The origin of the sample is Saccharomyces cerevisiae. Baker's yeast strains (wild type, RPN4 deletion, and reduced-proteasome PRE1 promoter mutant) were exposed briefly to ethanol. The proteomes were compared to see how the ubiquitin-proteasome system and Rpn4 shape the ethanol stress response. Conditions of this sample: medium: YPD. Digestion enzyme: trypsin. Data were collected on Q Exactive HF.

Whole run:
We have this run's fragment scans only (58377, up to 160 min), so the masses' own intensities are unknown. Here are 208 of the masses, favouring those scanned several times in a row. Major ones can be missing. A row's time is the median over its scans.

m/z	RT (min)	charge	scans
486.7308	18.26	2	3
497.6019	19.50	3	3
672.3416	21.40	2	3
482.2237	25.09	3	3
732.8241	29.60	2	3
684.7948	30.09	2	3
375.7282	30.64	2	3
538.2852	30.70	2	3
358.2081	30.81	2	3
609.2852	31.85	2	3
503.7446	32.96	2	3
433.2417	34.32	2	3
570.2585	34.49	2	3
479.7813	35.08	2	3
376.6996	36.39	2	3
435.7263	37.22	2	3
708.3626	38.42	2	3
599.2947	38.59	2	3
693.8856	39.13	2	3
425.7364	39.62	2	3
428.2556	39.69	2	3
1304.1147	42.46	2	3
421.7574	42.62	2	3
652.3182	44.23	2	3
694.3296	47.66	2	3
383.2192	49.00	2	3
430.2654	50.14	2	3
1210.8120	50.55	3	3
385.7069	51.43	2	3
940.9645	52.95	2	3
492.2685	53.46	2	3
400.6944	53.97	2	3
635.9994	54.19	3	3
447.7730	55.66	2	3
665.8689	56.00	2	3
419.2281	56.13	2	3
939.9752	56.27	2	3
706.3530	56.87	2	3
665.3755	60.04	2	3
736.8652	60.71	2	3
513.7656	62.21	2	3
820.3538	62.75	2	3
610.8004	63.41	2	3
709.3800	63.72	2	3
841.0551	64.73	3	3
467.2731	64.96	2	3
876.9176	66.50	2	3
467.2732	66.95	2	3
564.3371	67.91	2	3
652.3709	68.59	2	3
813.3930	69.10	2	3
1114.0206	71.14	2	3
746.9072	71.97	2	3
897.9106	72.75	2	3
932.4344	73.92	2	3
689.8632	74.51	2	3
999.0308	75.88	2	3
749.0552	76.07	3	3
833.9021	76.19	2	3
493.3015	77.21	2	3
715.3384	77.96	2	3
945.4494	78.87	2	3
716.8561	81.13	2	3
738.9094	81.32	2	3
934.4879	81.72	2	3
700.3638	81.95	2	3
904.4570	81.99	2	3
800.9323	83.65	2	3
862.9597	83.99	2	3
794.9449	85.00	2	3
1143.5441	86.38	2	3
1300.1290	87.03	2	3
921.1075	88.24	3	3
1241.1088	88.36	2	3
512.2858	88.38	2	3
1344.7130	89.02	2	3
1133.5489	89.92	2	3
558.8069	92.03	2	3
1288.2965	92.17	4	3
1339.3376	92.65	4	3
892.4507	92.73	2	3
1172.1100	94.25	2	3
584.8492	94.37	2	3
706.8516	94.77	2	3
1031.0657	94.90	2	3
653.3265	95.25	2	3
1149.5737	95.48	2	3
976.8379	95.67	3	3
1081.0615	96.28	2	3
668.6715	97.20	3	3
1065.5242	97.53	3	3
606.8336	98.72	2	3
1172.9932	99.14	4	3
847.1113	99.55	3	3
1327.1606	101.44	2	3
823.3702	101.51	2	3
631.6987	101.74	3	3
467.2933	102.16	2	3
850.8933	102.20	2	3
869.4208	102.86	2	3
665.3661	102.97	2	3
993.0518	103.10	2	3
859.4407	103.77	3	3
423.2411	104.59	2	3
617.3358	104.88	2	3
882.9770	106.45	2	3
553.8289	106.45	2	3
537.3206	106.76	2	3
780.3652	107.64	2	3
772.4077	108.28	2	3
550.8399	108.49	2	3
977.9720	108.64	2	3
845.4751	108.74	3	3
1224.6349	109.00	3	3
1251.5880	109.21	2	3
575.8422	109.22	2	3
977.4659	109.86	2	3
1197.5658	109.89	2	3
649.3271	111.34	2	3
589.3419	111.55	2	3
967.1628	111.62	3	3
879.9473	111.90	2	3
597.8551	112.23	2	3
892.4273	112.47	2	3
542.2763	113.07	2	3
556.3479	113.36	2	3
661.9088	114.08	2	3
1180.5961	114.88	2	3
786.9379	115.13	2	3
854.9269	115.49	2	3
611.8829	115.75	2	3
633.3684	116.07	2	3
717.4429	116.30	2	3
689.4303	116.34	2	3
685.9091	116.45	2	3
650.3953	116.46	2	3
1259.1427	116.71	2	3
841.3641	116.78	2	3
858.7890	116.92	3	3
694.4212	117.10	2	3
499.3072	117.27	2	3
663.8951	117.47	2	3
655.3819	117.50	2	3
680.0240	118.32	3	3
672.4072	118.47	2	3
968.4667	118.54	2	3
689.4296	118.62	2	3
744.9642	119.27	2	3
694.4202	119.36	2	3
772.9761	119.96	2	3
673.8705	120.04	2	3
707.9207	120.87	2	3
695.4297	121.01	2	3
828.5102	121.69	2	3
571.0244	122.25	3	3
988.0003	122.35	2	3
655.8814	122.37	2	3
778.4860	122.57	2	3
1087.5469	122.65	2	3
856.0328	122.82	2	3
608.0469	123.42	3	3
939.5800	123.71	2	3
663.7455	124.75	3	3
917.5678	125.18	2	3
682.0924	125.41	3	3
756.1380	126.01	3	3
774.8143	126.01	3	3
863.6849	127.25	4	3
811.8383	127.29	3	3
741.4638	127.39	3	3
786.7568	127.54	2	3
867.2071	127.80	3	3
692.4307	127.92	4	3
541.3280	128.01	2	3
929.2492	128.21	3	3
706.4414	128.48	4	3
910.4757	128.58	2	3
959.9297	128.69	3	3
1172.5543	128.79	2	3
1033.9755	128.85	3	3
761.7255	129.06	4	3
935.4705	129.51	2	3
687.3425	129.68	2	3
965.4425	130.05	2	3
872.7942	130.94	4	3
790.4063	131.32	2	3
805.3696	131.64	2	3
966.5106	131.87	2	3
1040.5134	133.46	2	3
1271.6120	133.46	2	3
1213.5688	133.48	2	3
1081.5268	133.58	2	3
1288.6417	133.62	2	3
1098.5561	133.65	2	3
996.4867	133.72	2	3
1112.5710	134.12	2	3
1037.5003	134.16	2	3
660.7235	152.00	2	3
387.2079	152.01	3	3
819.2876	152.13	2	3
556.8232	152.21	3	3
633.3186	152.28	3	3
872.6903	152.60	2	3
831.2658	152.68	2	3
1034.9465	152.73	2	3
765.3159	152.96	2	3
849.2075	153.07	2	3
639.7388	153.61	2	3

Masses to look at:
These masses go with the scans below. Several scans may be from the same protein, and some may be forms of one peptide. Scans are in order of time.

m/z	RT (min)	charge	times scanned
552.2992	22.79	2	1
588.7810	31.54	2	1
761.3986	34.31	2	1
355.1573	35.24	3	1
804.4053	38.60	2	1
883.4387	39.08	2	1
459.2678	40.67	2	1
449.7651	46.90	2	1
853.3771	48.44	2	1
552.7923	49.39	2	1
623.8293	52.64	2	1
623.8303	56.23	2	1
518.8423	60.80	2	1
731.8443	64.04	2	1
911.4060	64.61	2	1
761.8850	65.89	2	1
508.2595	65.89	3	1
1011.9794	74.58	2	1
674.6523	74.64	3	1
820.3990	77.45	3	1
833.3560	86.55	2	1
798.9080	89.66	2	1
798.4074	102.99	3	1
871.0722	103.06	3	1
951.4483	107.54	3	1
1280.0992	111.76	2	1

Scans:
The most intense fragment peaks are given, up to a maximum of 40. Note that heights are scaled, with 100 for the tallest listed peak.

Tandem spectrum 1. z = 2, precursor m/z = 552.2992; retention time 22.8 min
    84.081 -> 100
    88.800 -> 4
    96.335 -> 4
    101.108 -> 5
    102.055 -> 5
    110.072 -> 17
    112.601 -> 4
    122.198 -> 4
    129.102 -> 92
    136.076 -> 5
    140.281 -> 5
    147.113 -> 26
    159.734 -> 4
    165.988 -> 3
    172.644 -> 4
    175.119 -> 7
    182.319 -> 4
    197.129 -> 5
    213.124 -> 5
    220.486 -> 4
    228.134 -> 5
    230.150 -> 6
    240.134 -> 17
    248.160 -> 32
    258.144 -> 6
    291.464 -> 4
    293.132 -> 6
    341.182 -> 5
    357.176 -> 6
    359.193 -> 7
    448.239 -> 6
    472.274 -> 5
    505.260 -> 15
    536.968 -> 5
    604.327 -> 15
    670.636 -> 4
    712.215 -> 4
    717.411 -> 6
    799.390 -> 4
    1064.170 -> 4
Annotated peaks: 84.08 imm(K-NH3), 101.11 a1, 102.06 imm(E), 129.10 y1-H2O, 147.11 y1, 228.13 internal VGA, 230.15 a2, 240.13 b2-H2O, 248.16 y2, 258.14 b2, 357.18 internal VGAE, 359.19 a3, 448.24 y4, 505.26 y5, 604.33 y6, 717.41 y7
Peptide candidates:
1) KEEIVGAETK (prob. 99%)

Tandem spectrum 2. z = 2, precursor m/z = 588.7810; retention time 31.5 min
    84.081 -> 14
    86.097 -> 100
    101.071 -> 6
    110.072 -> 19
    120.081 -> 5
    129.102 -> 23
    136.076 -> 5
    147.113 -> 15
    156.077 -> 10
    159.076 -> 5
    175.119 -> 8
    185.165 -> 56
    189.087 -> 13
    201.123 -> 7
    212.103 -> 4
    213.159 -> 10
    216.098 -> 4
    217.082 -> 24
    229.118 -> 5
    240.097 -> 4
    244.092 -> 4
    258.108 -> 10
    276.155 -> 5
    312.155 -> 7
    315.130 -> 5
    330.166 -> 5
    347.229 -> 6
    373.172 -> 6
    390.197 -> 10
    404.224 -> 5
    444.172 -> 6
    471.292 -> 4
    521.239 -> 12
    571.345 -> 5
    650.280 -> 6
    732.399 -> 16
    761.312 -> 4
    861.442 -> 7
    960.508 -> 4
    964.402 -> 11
Annotated peaks: 84.08 imm(K-NH3), 86.10 imm(L/I), 101.07 imm(Q), 129.10 y1-H2O, 147.11 y1, 185.17 a2, 213.16 b2, 216.10 internal NE-CO, 240.10 internal EQ-H2O, 244.09 internal NE, 258.11 internal EQ, 276.16 y2, 315.13 internal GEQ, 373.17 y3-NH3, 390.20 y3, 444.17 internal GEQE, 521.24 y4, 650.28 y5, 761.31 y6-NH3, 964.40 y8
Peptide candidates:
1) IVGEQEMNEK (prob. 99%)

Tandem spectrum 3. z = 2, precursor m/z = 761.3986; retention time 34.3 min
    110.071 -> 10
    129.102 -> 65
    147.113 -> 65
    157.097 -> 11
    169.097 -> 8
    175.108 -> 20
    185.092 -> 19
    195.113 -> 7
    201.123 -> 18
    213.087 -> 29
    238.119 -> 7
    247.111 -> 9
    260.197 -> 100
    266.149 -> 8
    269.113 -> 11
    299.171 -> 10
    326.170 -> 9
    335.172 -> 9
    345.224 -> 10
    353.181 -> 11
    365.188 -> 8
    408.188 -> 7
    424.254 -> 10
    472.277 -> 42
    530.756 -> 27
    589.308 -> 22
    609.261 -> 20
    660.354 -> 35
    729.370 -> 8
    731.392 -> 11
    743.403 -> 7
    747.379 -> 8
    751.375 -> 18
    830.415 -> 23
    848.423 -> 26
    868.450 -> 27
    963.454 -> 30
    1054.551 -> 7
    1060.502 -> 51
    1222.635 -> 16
Annotated peaks: 110.07 imm(H), 129.10 y1-H2O, 147.11 y1, 169.10 internal PA, 175.11 a2, 185.09 b2-H2O, 195.11 internal PP, 213.09 internal PD, 260.20 y2, 266.15 internal PPA, 326.17 internal PDI, 353.18 internal PPAS, 472.28 y4, 589.31 internal PPASVH, 660.35 y13++, 731.39 y7, 868.45 y8, 1054.55 y10, 1222.64 y12
Peptide candidates:
1) TTPPASVHSATPDIK (prob. 99%)

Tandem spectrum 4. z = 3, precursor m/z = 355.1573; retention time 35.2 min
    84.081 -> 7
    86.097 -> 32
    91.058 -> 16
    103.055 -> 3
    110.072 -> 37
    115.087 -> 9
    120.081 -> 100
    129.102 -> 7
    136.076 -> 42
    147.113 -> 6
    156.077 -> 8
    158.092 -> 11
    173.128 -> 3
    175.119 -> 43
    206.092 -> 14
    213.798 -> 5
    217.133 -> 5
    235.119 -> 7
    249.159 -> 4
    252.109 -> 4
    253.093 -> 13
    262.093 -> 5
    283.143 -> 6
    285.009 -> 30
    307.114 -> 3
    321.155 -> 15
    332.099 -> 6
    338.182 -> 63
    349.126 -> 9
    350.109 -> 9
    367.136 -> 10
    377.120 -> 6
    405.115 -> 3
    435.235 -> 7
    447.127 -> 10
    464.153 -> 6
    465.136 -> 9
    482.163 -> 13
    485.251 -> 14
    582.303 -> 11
Annotated peaks: 110.07 imm(H), 120.08 imm(F), 136.08 imm(Y), 158.09 y1-NH3, 175.12 y1, 252.11 internal NH, 253.09 internal HD, 283.14 y4-NH3++, 321.16 y2-NH3, 338.18 y2, 349.13 b3-H2O, 350.11 b3-NH3, 367.14 b3, 464.15 b4-H2O, 465.14 b4-NH3, 482.16 b4, 485.25 y3, 582.30 y4
Peptide candidates:
1) DNHDPFYR (prob. 95%)

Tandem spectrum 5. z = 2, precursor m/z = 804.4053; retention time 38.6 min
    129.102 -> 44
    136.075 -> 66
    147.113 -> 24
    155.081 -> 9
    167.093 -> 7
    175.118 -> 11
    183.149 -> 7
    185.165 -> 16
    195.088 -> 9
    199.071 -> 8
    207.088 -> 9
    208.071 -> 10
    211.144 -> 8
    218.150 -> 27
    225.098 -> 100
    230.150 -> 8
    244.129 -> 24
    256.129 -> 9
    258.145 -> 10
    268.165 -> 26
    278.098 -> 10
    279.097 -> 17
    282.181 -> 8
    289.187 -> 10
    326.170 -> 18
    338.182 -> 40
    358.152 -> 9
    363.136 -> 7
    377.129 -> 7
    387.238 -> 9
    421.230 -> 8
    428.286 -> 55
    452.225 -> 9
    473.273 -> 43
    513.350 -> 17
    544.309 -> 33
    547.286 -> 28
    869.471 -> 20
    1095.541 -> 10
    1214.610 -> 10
Annotated peaks: 129.10 y1-H2O, 147.11 y1, 207.09 b2-H2O, 218.15 y2, 225.10 b2, 256.13 internal APS, 289.19 y3, 326.17 internal PLD, 338.18 b3, 452.23 b4, 473.27 y5, 544.31 y6, 869.47 y9
Peptide candidates:
1) SHLNAESPLDAPSAAK (prob. 99%)

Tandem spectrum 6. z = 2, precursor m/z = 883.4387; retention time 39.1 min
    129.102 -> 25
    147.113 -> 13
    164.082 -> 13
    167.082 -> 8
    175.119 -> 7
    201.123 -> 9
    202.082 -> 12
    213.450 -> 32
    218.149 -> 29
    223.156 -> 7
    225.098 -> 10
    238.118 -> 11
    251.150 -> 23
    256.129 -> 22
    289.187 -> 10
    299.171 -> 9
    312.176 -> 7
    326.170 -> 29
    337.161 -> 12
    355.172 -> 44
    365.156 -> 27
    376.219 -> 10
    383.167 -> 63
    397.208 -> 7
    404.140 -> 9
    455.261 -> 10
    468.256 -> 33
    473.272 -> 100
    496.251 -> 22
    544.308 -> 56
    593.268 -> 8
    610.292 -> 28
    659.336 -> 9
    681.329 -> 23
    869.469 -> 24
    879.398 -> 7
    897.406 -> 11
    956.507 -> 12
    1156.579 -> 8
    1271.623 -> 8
Compared with scan 5, this peptide measures about 158.07 Da heavier. The peaks in common include scan 5's y1, y2, y3, y5, y6 and y9. Moved by the same mass: scan 5's b2 to 383.17 (b4 here), b3 to 496.25 (b5 here), b4 to 610.29 (b6 here).
Annotated peaks: 129.10 y1-H2O, 147.11 y1, 201.12 y2-NH3, 218.15 y2, 223.16 internal HL-CO, 225.10 internal SH, 238.12 internal APS-H2O, 251.15 internal HL, 256.13 internal APS, 289.19 y3, 299.17 internal LNA, 326.17 internal PLD, 355.17 a4, 365.16 b4-H2O, 376.22 y4, 383.17 b4, 397.21 internal PLDA, 455.26 y5-H2O, 468.26 a5, 473.27 y5, 496.25 b5, 544.31 y6, 593.27 b6-NH3, 610.29 b6, 659.34 y7, 681.33 b7, 869.47 y9, 879.40 b9-H2O, 897.41 b9, 956.51 y10, 1156.58 y12
Peptide candidates:
1) ASSHLNAESPLDAPSAAK (prob. 99%)

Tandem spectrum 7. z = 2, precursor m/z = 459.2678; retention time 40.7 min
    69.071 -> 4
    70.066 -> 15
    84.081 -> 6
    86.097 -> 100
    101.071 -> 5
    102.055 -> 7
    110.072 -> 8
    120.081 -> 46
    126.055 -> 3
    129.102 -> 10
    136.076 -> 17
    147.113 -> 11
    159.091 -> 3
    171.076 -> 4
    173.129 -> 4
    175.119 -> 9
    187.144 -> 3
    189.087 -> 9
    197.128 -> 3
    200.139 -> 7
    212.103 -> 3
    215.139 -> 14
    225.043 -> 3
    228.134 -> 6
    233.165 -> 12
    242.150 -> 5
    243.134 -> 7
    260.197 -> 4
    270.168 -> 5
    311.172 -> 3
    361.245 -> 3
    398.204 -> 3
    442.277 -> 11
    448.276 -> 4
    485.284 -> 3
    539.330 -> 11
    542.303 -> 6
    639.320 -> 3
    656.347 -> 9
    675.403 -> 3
Annotated peaks: 84.08 imm(K-NH3), 86.10 imm(L/I), 102.06 imm(E), 129.10 y1-H2O, 147.11 y1, 215.14 a2, 243.13 b2, 260.20 y2, 361.25 y3, 448.28 y4, 675.40 y6
Peptide candidates:
1) IENLSTLK (prob. 99%)

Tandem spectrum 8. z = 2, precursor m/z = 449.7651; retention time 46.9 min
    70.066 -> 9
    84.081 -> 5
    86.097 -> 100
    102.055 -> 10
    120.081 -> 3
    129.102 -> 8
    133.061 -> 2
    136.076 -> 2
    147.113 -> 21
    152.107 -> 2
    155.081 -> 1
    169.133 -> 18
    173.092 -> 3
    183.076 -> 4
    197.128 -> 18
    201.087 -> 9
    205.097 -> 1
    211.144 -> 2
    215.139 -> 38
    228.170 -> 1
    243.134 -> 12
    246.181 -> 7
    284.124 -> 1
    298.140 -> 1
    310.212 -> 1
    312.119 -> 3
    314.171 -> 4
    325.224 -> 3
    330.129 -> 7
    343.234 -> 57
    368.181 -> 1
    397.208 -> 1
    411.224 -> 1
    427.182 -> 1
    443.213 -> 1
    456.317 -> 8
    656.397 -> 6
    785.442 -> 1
Annotated peaks: 70.07 imm(P), 84.08 imm(K-NH3), 86.10 imm(L/I), 102.06 imm(E), 129.10 y1-H2O, 147.11 y1, 169.13 internal PV-CO, 173.09 internal EA-CO, 183.08 internal EA-H2O, 197.13 internal PV, 201.09 internal EA, 211.14 internal IP, 215.14 a2, 228.17 y2-H2O, 243.13 b2, 246.18 y2, 310.21 internal IPV, 312.12 internal EAE-H2O, 314.17 b3, 325.22 y3-H2O, 330.13 internal EAE, 343.23 y3, 411.22 internal AEIP, 443.21 b4, 456.32 y4, 656.40 y6, 785.44 y7
Peptide candidates:
1) LEAEIPVK (prob. 99%)

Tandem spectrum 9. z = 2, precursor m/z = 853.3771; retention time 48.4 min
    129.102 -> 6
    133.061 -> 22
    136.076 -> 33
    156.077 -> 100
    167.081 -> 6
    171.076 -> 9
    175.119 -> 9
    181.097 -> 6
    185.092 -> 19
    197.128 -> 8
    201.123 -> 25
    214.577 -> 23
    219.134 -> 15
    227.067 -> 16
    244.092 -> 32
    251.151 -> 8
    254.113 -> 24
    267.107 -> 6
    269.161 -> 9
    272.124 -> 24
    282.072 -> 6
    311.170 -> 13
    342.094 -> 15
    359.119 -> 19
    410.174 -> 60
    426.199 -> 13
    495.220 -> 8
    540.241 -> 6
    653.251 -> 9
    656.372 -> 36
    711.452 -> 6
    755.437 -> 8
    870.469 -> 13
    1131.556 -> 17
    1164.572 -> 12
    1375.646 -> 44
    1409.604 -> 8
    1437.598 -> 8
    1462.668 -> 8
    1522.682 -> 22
Annotated peaks: 136.08 imm(Y), 156.08 y1, 227.07 b2-NH3, 244.09 b2, 251.15 y2-H2O, 269.16 y2, 342.09 b3-NH3, 359.12 b3, 1131.56 y9, 1409.60 a12, 1437.60 b12, 1462.67 y12
Peptide candidates:
1) DQDSESYERPVMIH (prob. 85%)

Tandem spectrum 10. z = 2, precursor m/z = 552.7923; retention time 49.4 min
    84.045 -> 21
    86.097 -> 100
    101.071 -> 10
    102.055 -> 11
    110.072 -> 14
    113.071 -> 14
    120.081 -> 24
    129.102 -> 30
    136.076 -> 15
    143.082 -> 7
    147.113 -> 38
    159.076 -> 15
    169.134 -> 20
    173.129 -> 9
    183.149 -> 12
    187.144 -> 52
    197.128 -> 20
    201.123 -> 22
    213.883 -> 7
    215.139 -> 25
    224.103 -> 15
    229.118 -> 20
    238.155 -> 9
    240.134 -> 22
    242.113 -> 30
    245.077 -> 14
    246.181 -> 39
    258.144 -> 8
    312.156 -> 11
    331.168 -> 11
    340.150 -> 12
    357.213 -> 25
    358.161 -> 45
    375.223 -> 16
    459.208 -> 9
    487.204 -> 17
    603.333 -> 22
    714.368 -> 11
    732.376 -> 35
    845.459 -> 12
Annotated peaks: 84.05 imm(E-H2O), 86.10 imm(L/I), 102.06 imm(E), 129.10 y1-H2O, 147.11 y1, 159.08 b2, 187.14 internal TL-CO, 197.13 internal TL-H2O, 201.12 internal DI-CO, 215.14 internal TL, 229.12 internal DI, 242.11 b3-H2O, 245.08 internal ED, 246.18 y2, 340.15 internal LED-H2O, 357.21 y3-H2O, 358.16 internal LED, 375.22 y3, 459.21 internal TLED, 487.20 internal EDIE, 603.33 y5, 714.37 y6-H2O, 732.38 y6, 845.46 y7
Peptide candidates:
1) ASTLEDIEVK (prob. 99%)

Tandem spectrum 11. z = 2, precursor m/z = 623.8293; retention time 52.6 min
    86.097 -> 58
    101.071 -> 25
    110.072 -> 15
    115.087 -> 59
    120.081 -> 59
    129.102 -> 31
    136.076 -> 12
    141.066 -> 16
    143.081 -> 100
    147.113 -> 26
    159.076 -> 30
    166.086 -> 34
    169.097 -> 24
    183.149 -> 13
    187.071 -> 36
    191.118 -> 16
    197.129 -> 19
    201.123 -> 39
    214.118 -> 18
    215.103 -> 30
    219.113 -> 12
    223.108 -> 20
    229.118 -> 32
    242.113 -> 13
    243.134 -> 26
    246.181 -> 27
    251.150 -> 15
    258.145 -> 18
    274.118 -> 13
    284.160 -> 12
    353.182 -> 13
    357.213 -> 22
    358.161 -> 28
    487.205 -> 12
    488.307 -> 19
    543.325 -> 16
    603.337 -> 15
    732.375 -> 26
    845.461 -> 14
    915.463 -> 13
Compared with scan 10, this peptide measures about 142.07 Da heavier. Shared peaks include scan 10's y1, y2, y5, y6 and y7.
Annotated peaks: 86.10 imm(L/I), 115.09 a2, 129.10 y1-H2O, 143.08 b2, 147.11 y1, 214.12 b3, 246.18 y2, 357.21 y3-H2O, 358.16 internal LED, 487.21 internal EDIE, 488.31 y4, 603.34 y5, 732.38 y6, 845.46 y7
Peptide candidates:
1) AAASTLEDIEVK (prob. 99%)

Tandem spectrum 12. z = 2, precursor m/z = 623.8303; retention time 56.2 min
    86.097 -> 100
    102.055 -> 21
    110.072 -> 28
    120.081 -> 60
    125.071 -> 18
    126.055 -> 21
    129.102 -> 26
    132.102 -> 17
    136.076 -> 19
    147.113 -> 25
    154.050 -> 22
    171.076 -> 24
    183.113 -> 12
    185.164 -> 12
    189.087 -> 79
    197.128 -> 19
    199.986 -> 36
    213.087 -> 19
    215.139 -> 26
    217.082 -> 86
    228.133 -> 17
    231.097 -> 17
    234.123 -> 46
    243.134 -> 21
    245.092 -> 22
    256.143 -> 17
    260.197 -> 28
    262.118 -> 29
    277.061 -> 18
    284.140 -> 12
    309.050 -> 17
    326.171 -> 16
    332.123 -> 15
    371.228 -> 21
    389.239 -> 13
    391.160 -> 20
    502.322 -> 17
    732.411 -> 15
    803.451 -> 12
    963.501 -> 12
Annotated peaks: 86.10 imm(L/I), 102.06 imm(E), 129.10 y1-H2O, 147.11 y1, 189.09 a2, 217.08 b2, 260.20 y2, 371.23 y3-H2O, 389.24 y3, 502.32 y4, 732.41 y6, 803.45 y7
Peptide candidates:
1) SELNATEIELK (prob. 99%)

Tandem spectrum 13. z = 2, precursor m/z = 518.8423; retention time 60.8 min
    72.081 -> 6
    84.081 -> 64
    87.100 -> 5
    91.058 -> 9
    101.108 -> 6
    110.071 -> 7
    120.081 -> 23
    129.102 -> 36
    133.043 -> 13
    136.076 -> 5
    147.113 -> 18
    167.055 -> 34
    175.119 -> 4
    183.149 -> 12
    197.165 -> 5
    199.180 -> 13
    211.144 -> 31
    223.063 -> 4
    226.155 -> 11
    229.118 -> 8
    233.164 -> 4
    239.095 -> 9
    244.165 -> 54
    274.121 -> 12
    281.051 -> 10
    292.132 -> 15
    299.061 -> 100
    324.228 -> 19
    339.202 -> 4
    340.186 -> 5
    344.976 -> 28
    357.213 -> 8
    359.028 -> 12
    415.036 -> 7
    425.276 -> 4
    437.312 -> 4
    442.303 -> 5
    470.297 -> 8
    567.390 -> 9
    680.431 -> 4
Annotated peaks: 84.08 imm(K-NH3), 101.11 a1, 129.10 y1-H2O, 147.11 y1, 226.16 y2-H2O, 244.17 y2, 339.20 b3-H2O, 340.19 b3-NH3, 357.21 b3, 442.30 a4, 470.30 b4, 567.39 y5, 680.43 b6
Peptide candidates:
1) KDLIPLLPK (prob. 99%)

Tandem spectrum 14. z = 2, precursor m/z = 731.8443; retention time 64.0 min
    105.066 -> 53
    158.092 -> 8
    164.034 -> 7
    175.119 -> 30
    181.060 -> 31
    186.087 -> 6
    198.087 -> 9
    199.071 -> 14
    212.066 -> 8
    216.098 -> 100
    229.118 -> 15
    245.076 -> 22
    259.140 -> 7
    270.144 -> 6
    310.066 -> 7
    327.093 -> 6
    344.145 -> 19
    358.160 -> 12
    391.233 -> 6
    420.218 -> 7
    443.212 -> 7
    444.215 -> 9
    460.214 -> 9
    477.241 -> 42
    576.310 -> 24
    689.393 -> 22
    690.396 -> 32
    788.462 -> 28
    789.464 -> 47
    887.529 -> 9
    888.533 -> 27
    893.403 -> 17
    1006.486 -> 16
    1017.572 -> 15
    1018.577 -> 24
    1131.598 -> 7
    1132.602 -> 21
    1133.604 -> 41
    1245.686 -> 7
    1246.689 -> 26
Annotated peaks: 158.09 y1-NH3, 175.12 y1, 212.07 b2-NH3, 327.09 b3-NH3, 893.40 y7, 1006.49 y8
Peptide candidates:
1) NNDIISEEEIMR (prob. 80%)

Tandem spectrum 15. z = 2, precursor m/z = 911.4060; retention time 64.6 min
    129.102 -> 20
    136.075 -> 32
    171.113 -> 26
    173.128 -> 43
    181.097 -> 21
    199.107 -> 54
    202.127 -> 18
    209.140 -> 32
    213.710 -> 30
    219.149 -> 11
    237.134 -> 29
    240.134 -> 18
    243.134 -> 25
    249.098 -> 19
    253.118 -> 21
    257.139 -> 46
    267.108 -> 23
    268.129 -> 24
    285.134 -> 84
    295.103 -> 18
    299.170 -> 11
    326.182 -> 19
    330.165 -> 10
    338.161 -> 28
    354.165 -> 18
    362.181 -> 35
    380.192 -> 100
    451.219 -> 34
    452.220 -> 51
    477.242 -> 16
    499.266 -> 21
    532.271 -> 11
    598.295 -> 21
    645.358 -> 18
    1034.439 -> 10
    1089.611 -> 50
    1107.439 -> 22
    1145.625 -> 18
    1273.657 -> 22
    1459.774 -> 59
Annotated peaks: 136.08 imm(Y), 171.11 y2-H2O, 243.13 b2, 326.18 y3, 362.18 b3-H2O, 380.19 b3, 598.30 b5
Peptide candidates:
1) LEHFATGYDAEDFHVA (prob. 80%)

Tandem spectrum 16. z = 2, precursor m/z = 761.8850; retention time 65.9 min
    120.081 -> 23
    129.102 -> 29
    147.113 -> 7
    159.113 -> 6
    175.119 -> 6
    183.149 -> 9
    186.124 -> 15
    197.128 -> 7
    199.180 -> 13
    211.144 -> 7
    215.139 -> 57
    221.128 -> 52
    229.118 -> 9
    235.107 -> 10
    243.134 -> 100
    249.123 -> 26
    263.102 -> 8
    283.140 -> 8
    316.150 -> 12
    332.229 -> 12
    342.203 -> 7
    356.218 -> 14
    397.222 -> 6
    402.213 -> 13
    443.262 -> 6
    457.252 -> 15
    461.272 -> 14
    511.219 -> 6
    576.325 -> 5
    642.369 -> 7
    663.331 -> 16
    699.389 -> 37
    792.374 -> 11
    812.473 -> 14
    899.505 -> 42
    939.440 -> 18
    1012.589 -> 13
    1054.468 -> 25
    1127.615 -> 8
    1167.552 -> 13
Annotated peaks: 120.08 imm(F), 129.10 y1-H2O, 147.11 y1, 186.12 internal GK, 215.14 a2, 229.12 internal LD, 235.11 internal DF-CO, 243.13 b2, 263.10 internal DF, 332.23 y3, 342.20 internal LLD, 356.22 b3, 443.26 y4-H2O, 461.27 y4, 663.33 y6, 792.37 y7, 939.44 y8, 1054.47 y9, 1167.55 y10
Peptide candidates:
1) LELLDFESDEGKK (prob. 99%)

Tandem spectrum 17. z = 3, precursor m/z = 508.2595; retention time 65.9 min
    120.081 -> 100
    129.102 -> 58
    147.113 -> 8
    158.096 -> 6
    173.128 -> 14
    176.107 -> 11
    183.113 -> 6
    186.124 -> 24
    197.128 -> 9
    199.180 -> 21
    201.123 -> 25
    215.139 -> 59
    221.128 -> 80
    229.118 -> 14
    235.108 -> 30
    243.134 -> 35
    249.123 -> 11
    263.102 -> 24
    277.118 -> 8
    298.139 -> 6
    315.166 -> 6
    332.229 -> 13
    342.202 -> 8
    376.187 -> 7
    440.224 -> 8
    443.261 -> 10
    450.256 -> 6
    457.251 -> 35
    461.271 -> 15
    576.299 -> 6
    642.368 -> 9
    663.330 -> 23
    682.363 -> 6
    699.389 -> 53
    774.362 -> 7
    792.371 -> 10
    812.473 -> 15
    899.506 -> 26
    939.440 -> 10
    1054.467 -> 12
Same neutral mass as scan 16, at another charge and at about the same time. The peaks in common include that scan's b2, y1, y3, y4, y6, y7, y8 and y9.
Annotated peaks: 120.08 imm(F), 129.10 y1-H2O, 147.11 y1, 215.14 a2, 243.13 b2, 315.17 internal EGK, 332.23 y3, 342.20 internal LLD, 376.19 internal LDF, 443.26 y4-H2O, 461.27 y4, 576.30 y5, 663.33 y6, 774.36 y7-H2O, 792.37 y7, 939.44 y8, 1054.47 y9
Peptide candidates:
1) LELLDFESDEGKK (prob. 99%)

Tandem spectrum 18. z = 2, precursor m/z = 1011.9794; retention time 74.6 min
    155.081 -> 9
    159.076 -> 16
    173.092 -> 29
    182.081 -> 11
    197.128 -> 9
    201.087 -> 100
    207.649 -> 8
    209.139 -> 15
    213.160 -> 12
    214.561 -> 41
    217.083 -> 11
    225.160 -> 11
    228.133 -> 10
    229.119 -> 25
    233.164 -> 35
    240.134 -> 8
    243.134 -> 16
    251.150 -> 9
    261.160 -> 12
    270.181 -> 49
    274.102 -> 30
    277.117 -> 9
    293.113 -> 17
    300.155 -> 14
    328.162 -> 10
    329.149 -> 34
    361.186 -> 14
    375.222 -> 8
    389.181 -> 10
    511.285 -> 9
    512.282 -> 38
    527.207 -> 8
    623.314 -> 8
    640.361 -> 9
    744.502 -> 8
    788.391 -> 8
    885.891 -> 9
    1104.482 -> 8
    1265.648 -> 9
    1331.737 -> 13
Annotated peaks: 173.09 a2, 201.09 b2, 300.16 b3, 328.16 internal VNN, 361.19 internal NVF, 375.22 y3, 512.28 y4, 623.31 y5-H2O, 788.39 y6
Peptide candidates:
1) AEVYESEVNNVFEHLDK as its M+1 isotope (prob. 75%)

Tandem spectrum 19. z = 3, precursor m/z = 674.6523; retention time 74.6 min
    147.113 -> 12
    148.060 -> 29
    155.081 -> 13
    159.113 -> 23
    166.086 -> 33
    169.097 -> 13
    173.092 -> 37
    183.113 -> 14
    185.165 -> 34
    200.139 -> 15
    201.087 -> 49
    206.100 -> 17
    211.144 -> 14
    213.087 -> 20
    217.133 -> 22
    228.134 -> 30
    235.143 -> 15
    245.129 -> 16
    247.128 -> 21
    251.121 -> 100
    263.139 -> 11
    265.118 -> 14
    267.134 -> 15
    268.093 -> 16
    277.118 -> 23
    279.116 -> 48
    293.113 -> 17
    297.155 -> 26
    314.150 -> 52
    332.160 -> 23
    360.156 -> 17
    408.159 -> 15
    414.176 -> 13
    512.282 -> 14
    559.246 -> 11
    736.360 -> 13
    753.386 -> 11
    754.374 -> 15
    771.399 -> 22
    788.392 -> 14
Annotated peaks: 147.11 y1, 173.09 a2, 201.09 b2, 512.28 y4, 788.39 y6
Peptide candidates:
1) AEVYESEVNNVFEHLDK (prob. 90%)

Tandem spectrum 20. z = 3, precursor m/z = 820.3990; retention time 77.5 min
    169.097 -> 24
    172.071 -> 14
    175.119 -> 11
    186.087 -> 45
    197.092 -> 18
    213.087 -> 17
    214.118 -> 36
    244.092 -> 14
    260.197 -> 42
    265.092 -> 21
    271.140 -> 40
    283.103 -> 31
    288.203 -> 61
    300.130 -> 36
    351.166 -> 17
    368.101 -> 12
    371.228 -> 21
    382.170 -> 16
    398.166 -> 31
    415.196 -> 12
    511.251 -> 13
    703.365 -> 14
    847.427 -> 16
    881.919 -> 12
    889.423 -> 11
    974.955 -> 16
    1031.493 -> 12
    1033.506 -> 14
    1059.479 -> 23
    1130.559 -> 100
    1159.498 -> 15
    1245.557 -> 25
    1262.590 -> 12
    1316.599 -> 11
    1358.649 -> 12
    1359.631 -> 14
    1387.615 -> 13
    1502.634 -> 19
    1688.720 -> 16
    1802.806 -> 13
Annotated peaks: 197.09 b2-NH3, 214.12 b2, 260.20 y2, 271.14 b3, 300.13 internal NGQ, 371.23 y3-H2O, 382.17 b4-NH3, 415.20 internal LWD, 703.37 y6, 889.42 y8, 1245.56 y11-NH3, 1262.59 y11
Peptide candidates:
1) VNGQLWDLDRPFEGEANEEIK (prob. 90%)

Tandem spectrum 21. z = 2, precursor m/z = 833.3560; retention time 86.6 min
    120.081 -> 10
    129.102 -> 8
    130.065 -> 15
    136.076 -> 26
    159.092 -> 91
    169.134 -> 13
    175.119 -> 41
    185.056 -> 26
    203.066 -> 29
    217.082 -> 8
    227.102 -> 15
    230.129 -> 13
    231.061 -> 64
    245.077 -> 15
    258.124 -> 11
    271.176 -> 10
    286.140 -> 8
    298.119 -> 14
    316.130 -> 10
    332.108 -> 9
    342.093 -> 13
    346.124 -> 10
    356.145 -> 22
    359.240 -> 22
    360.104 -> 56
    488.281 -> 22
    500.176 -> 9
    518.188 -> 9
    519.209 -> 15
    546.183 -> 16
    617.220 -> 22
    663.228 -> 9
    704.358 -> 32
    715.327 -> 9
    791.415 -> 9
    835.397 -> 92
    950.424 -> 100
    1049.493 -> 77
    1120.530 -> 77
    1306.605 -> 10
Annotated peaks: 159.09 imm(W), 175.12 y1, 203.07 a2, 217.08 internal SE, 230.13 internal WA-CO, 231.06 b2, 245.08 internal DE, 258.12 internal WA, 271.18 y2-NH3, 286.14 internal AVD, 298.12 internal EW-H2O, 316.13 internal EW, 332.11 a3, 342.09 b3-H2O, 346.12 internal SEE, 359.24 y3, 360.10 b3, 488.28 y4, 518.19 a4, 546.18 b4, 617.22 b5, 704.36 y6, 835.40 y7, 950.42 y8, 1049.49 y9, 1120.53 y10, 1306.61 y11
Peptide candidates:
1) DDEWAVDMSEEAIR (prob. 99%)

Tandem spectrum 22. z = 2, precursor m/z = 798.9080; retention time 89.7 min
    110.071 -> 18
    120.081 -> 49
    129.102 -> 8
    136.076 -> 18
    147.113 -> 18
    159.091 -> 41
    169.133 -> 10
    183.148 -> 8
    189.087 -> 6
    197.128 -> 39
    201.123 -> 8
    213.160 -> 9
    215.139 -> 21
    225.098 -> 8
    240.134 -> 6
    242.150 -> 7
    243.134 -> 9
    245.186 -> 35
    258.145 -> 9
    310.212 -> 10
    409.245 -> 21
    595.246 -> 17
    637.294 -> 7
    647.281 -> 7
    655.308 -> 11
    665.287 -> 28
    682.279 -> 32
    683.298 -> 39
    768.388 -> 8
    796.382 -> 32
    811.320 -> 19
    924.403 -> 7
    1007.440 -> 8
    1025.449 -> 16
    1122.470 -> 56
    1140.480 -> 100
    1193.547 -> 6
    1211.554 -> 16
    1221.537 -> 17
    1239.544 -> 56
Annotated peaks: 110.07 imm(H), 189.09 a2, 201.12 internal SL, 213.16 internal VI, 215.14 internal LE-CO, 225.10 internal SH, 243.13 internal LE, 245.19 y2, 655.31 a6, 665.29 b6-H2O, 683.30 b6, 768.39 a7, 796.38 b7, 1007.44 b9-H2O, 1025.45 b9, 1122.47 b10-H2O, 1140.48 b10, 1211.55 a11, 1221.54 b11-H2O, 1239.54 b11
Peptide candidates:
1) ESLESHLNDDVIIL (prob. 90%)

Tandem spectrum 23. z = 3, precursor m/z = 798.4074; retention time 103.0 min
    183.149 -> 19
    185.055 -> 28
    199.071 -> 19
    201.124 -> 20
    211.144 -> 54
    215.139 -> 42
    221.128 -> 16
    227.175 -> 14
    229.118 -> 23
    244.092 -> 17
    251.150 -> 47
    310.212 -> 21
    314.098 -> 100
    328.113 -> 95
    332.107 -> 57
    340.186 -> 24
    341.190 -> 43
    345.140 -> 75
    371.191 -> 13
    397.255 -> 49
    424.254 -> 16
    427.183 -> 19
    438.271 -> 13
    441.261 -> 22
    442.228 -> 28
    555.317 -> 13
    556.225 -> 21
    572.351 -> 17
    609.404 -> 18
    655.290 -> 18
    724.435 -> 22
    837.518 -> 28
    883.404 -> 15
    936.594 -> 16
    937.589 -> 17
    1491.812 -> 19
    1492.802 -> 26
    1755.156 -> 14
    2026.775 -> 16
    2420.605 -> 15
Annotated peaks: 185.06 b2-H2O, 314.10 b3-H2O, 328.11 internal PDD, 332.11 b3, 345.14 internal TQD, 397.26 y3, 427.18 b4-H2O, 556.23 internal PDDVE, 609.40 y5, 655.29 internal PDDVEV, 724.44 y6, 837.52 y7, 936.59 y8, 1491.81 y13, 1492.80 y13 iso1
Peptide candidates:
1) DSELTQDLPDDVEVIDLVHLK (prob. 90%)

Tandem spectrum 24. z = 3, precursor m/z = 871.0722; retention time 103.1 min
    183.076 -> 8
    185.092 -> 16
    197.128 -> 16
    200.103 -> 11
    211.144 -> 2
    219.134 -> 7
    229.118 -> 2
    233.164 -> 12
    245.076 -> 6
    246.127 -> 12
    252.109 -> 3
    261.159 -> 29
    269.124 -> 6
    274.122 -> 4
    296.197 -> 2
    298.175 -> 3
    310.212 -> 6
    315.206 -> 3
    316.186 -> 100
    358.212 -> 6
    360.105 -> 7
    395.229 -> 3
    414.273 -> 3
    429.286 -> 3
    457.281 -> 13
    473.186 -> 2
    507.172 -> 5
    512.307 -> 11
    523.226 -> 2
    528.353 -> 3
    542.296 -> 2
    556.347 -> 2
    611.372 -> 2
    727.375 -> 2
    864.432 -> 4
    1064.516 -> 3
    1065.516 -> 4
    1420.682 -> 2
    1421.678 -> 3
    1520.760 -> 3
Annotated peaks: 183.08 b2-NH3, 200.10 b2, 395.23 y3, 542.30 y4, 727.38 y6, 864.43 y7, 1064.52 y9, 1065.52 y9 iso1, 1420.68 y12, 1421.68 y12 iso1
Peptide candidates:
1) AQC[+57.0215]LFDEDIVNEIAEHNAFFTK (prob. 90%)

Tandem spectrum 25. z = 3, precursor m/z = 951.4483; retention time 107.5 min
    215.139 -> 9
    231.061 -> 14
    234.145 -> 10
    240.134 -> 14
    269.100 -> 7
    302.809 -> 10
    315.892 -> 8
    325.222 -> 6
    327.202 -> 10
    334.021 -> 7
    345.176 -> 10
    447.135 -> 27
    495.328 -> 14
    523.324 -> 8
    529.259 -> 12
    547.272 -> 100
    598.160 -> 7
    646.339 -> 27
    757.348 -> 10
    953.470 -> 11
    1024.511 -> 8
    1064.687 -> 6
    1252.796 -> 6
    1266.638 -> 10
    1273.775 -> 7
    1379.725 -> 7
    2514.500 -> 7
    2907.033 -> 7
Annotated peaks: 215.14 internal LT, 231.06 b2, 234.15 y2, 345.18 y3-H2O, 447.14 b4, 529.26 y5-H2O, 547.27 y5, 646.34 y6
Peptide candidates:
1) DDTDIESSLTQDNLSNMTLLVPSESK (prob. 60%)

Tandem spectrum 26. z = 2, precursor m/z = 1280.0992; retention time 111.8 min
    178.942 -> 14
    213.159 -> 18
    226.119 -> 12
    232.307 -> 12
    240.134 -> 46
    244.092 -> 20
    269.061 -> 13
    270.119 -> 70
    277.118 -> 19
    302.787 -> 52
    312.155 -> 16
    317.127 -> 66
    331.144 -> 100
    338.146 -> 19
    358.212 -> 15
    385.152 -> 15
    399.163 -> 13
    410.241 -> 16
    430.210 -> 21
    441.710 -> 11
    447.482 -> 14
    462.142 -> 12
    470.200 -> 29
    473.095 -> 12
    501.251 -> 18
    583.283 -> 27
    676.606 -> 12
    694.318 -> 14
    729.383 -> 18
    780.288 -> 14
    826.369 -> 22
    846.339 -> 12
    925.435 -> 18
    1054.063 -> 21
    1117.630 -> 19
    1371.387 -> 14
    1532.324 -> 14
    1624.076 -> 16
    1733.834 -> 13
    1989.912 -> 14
Annotated peaks: 270.12 y2, 317.13 internal GC[+57.0215]V, 331.14 b3, 338.15 internal AEH, 399.16 y3, 430.21 b4, 470.20 y4, 583.28 y5, 694.32 y6-H2O, 826.37 y7, 925.44 y8, 1733.83 b15
Peptide candidates:
1) IGC[+57.0215]VLAQC[+57.0215]LFDEDIVNEIAEHN (prob. 90%)

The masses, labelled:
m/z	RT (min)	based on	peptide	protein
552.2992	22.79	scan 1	KEEIVGAETK	EIS1
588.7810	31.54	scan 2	IVGEQEMNEK	THS1
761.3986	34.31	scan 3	TTPPASVHSATPDIK	GET2
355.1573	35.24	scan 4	DNHDPFYR	TIF5
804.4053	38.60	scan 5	SHLNAESPLDAPSAAK	GET2
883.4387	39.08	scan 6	ASSHLNAESPLDAPSAAK	GET2
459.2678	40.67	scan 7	IENLSTLK	SDS22
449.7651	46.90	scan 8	LEAEIPVK	GPP2
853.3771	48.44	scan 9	DQDSESYERPVMIH	THS1
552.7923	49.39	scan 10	ASTLEDIEVK	TIF5
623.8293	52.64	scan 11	AAASTLEDIEVK	TIF5
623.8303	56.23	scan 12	SELNATEIELK	EIS1
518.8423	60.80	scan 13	KDLIPLLPK	TIF5
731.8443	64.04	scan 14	NNDIISEEEIMR (uncertain)	TIF5, if the peptide is right
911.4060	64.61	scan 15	LEHFATGYDAEDFHVA (uncertain)	RPA34, if the peptide is right
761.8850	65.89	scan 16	LELLDFESDEGKK	THS1
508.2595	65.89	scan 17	LELLDFESDEGKK	THS1
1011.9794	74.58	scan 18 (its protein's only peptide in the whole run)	AEVYESEVNNVFEHLDK as its M+1 isotope (uncertain)	ECM4, if the peptide is right (rests on one peptide)
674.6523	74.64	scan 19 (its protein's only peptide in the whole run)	AEVYESEVNNVFEHLDK	ECM4 (rests on one peptide)
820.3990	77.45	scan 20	VNGQLWDLDRPFEGEANEEIK	THS1
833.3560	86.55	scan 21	DDEWAVDMSEEAIR	TIF5
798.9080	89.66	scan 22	ESLESHLNDDVIIL	EIS1
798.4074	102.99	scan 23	DSELTQDLPDDVEVIDLVHLK	SDS22
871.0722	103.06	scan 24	AQC[+57.0215]LFDEDIVNEIAEHNAFFTK	TIF5
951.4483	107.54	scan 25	DDTDIESSLTQDNLSNMTLLVPSESK (uncertain)	RPA34, if the peptide is right
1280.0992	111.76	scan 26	IGC[+57.0215]VLAQC[+57.0215]LFDEDIVNEIAEHN	TIF5

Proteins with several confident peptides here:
- Scans 1, 12 and 22: 3 peptides of Eisosome protein 1 (EIS1, Q05050). These scans cover residues 612-625, 656-666 and 733-742 of its 843 residues.
- Scans 2, 9, 16, 17 and 20: 4 peptides of Threonine--tRNA ligase, cytoplasmic (THS1, P04801). These scans cover residues 114-147, 586-599 and 683-692 of its 734 residues.
- Scans 3, 5 and 6: 3 peptides of Golgi to ER traffic protein 2 (GET2, P40056). These scans cover residues 37-69 of its 285 residues.
- Scans 4, 10, 11, 13, 21, 24 and 26: 7 peptides of Eukaryotic translation initiation factor 5 (TIF5, P38431). These scans cover residues 8-15, 208-233, 287-313 and 337-345 of its 405 residues. Scan 14 may belong here too.
- Scans 7 and 23: 2 peptides of Protein phosphatase 1 regulatory subunit SDS22 (SDS22, P36047). These scans cover residues 33-53 and 150-157 of its 338 residues.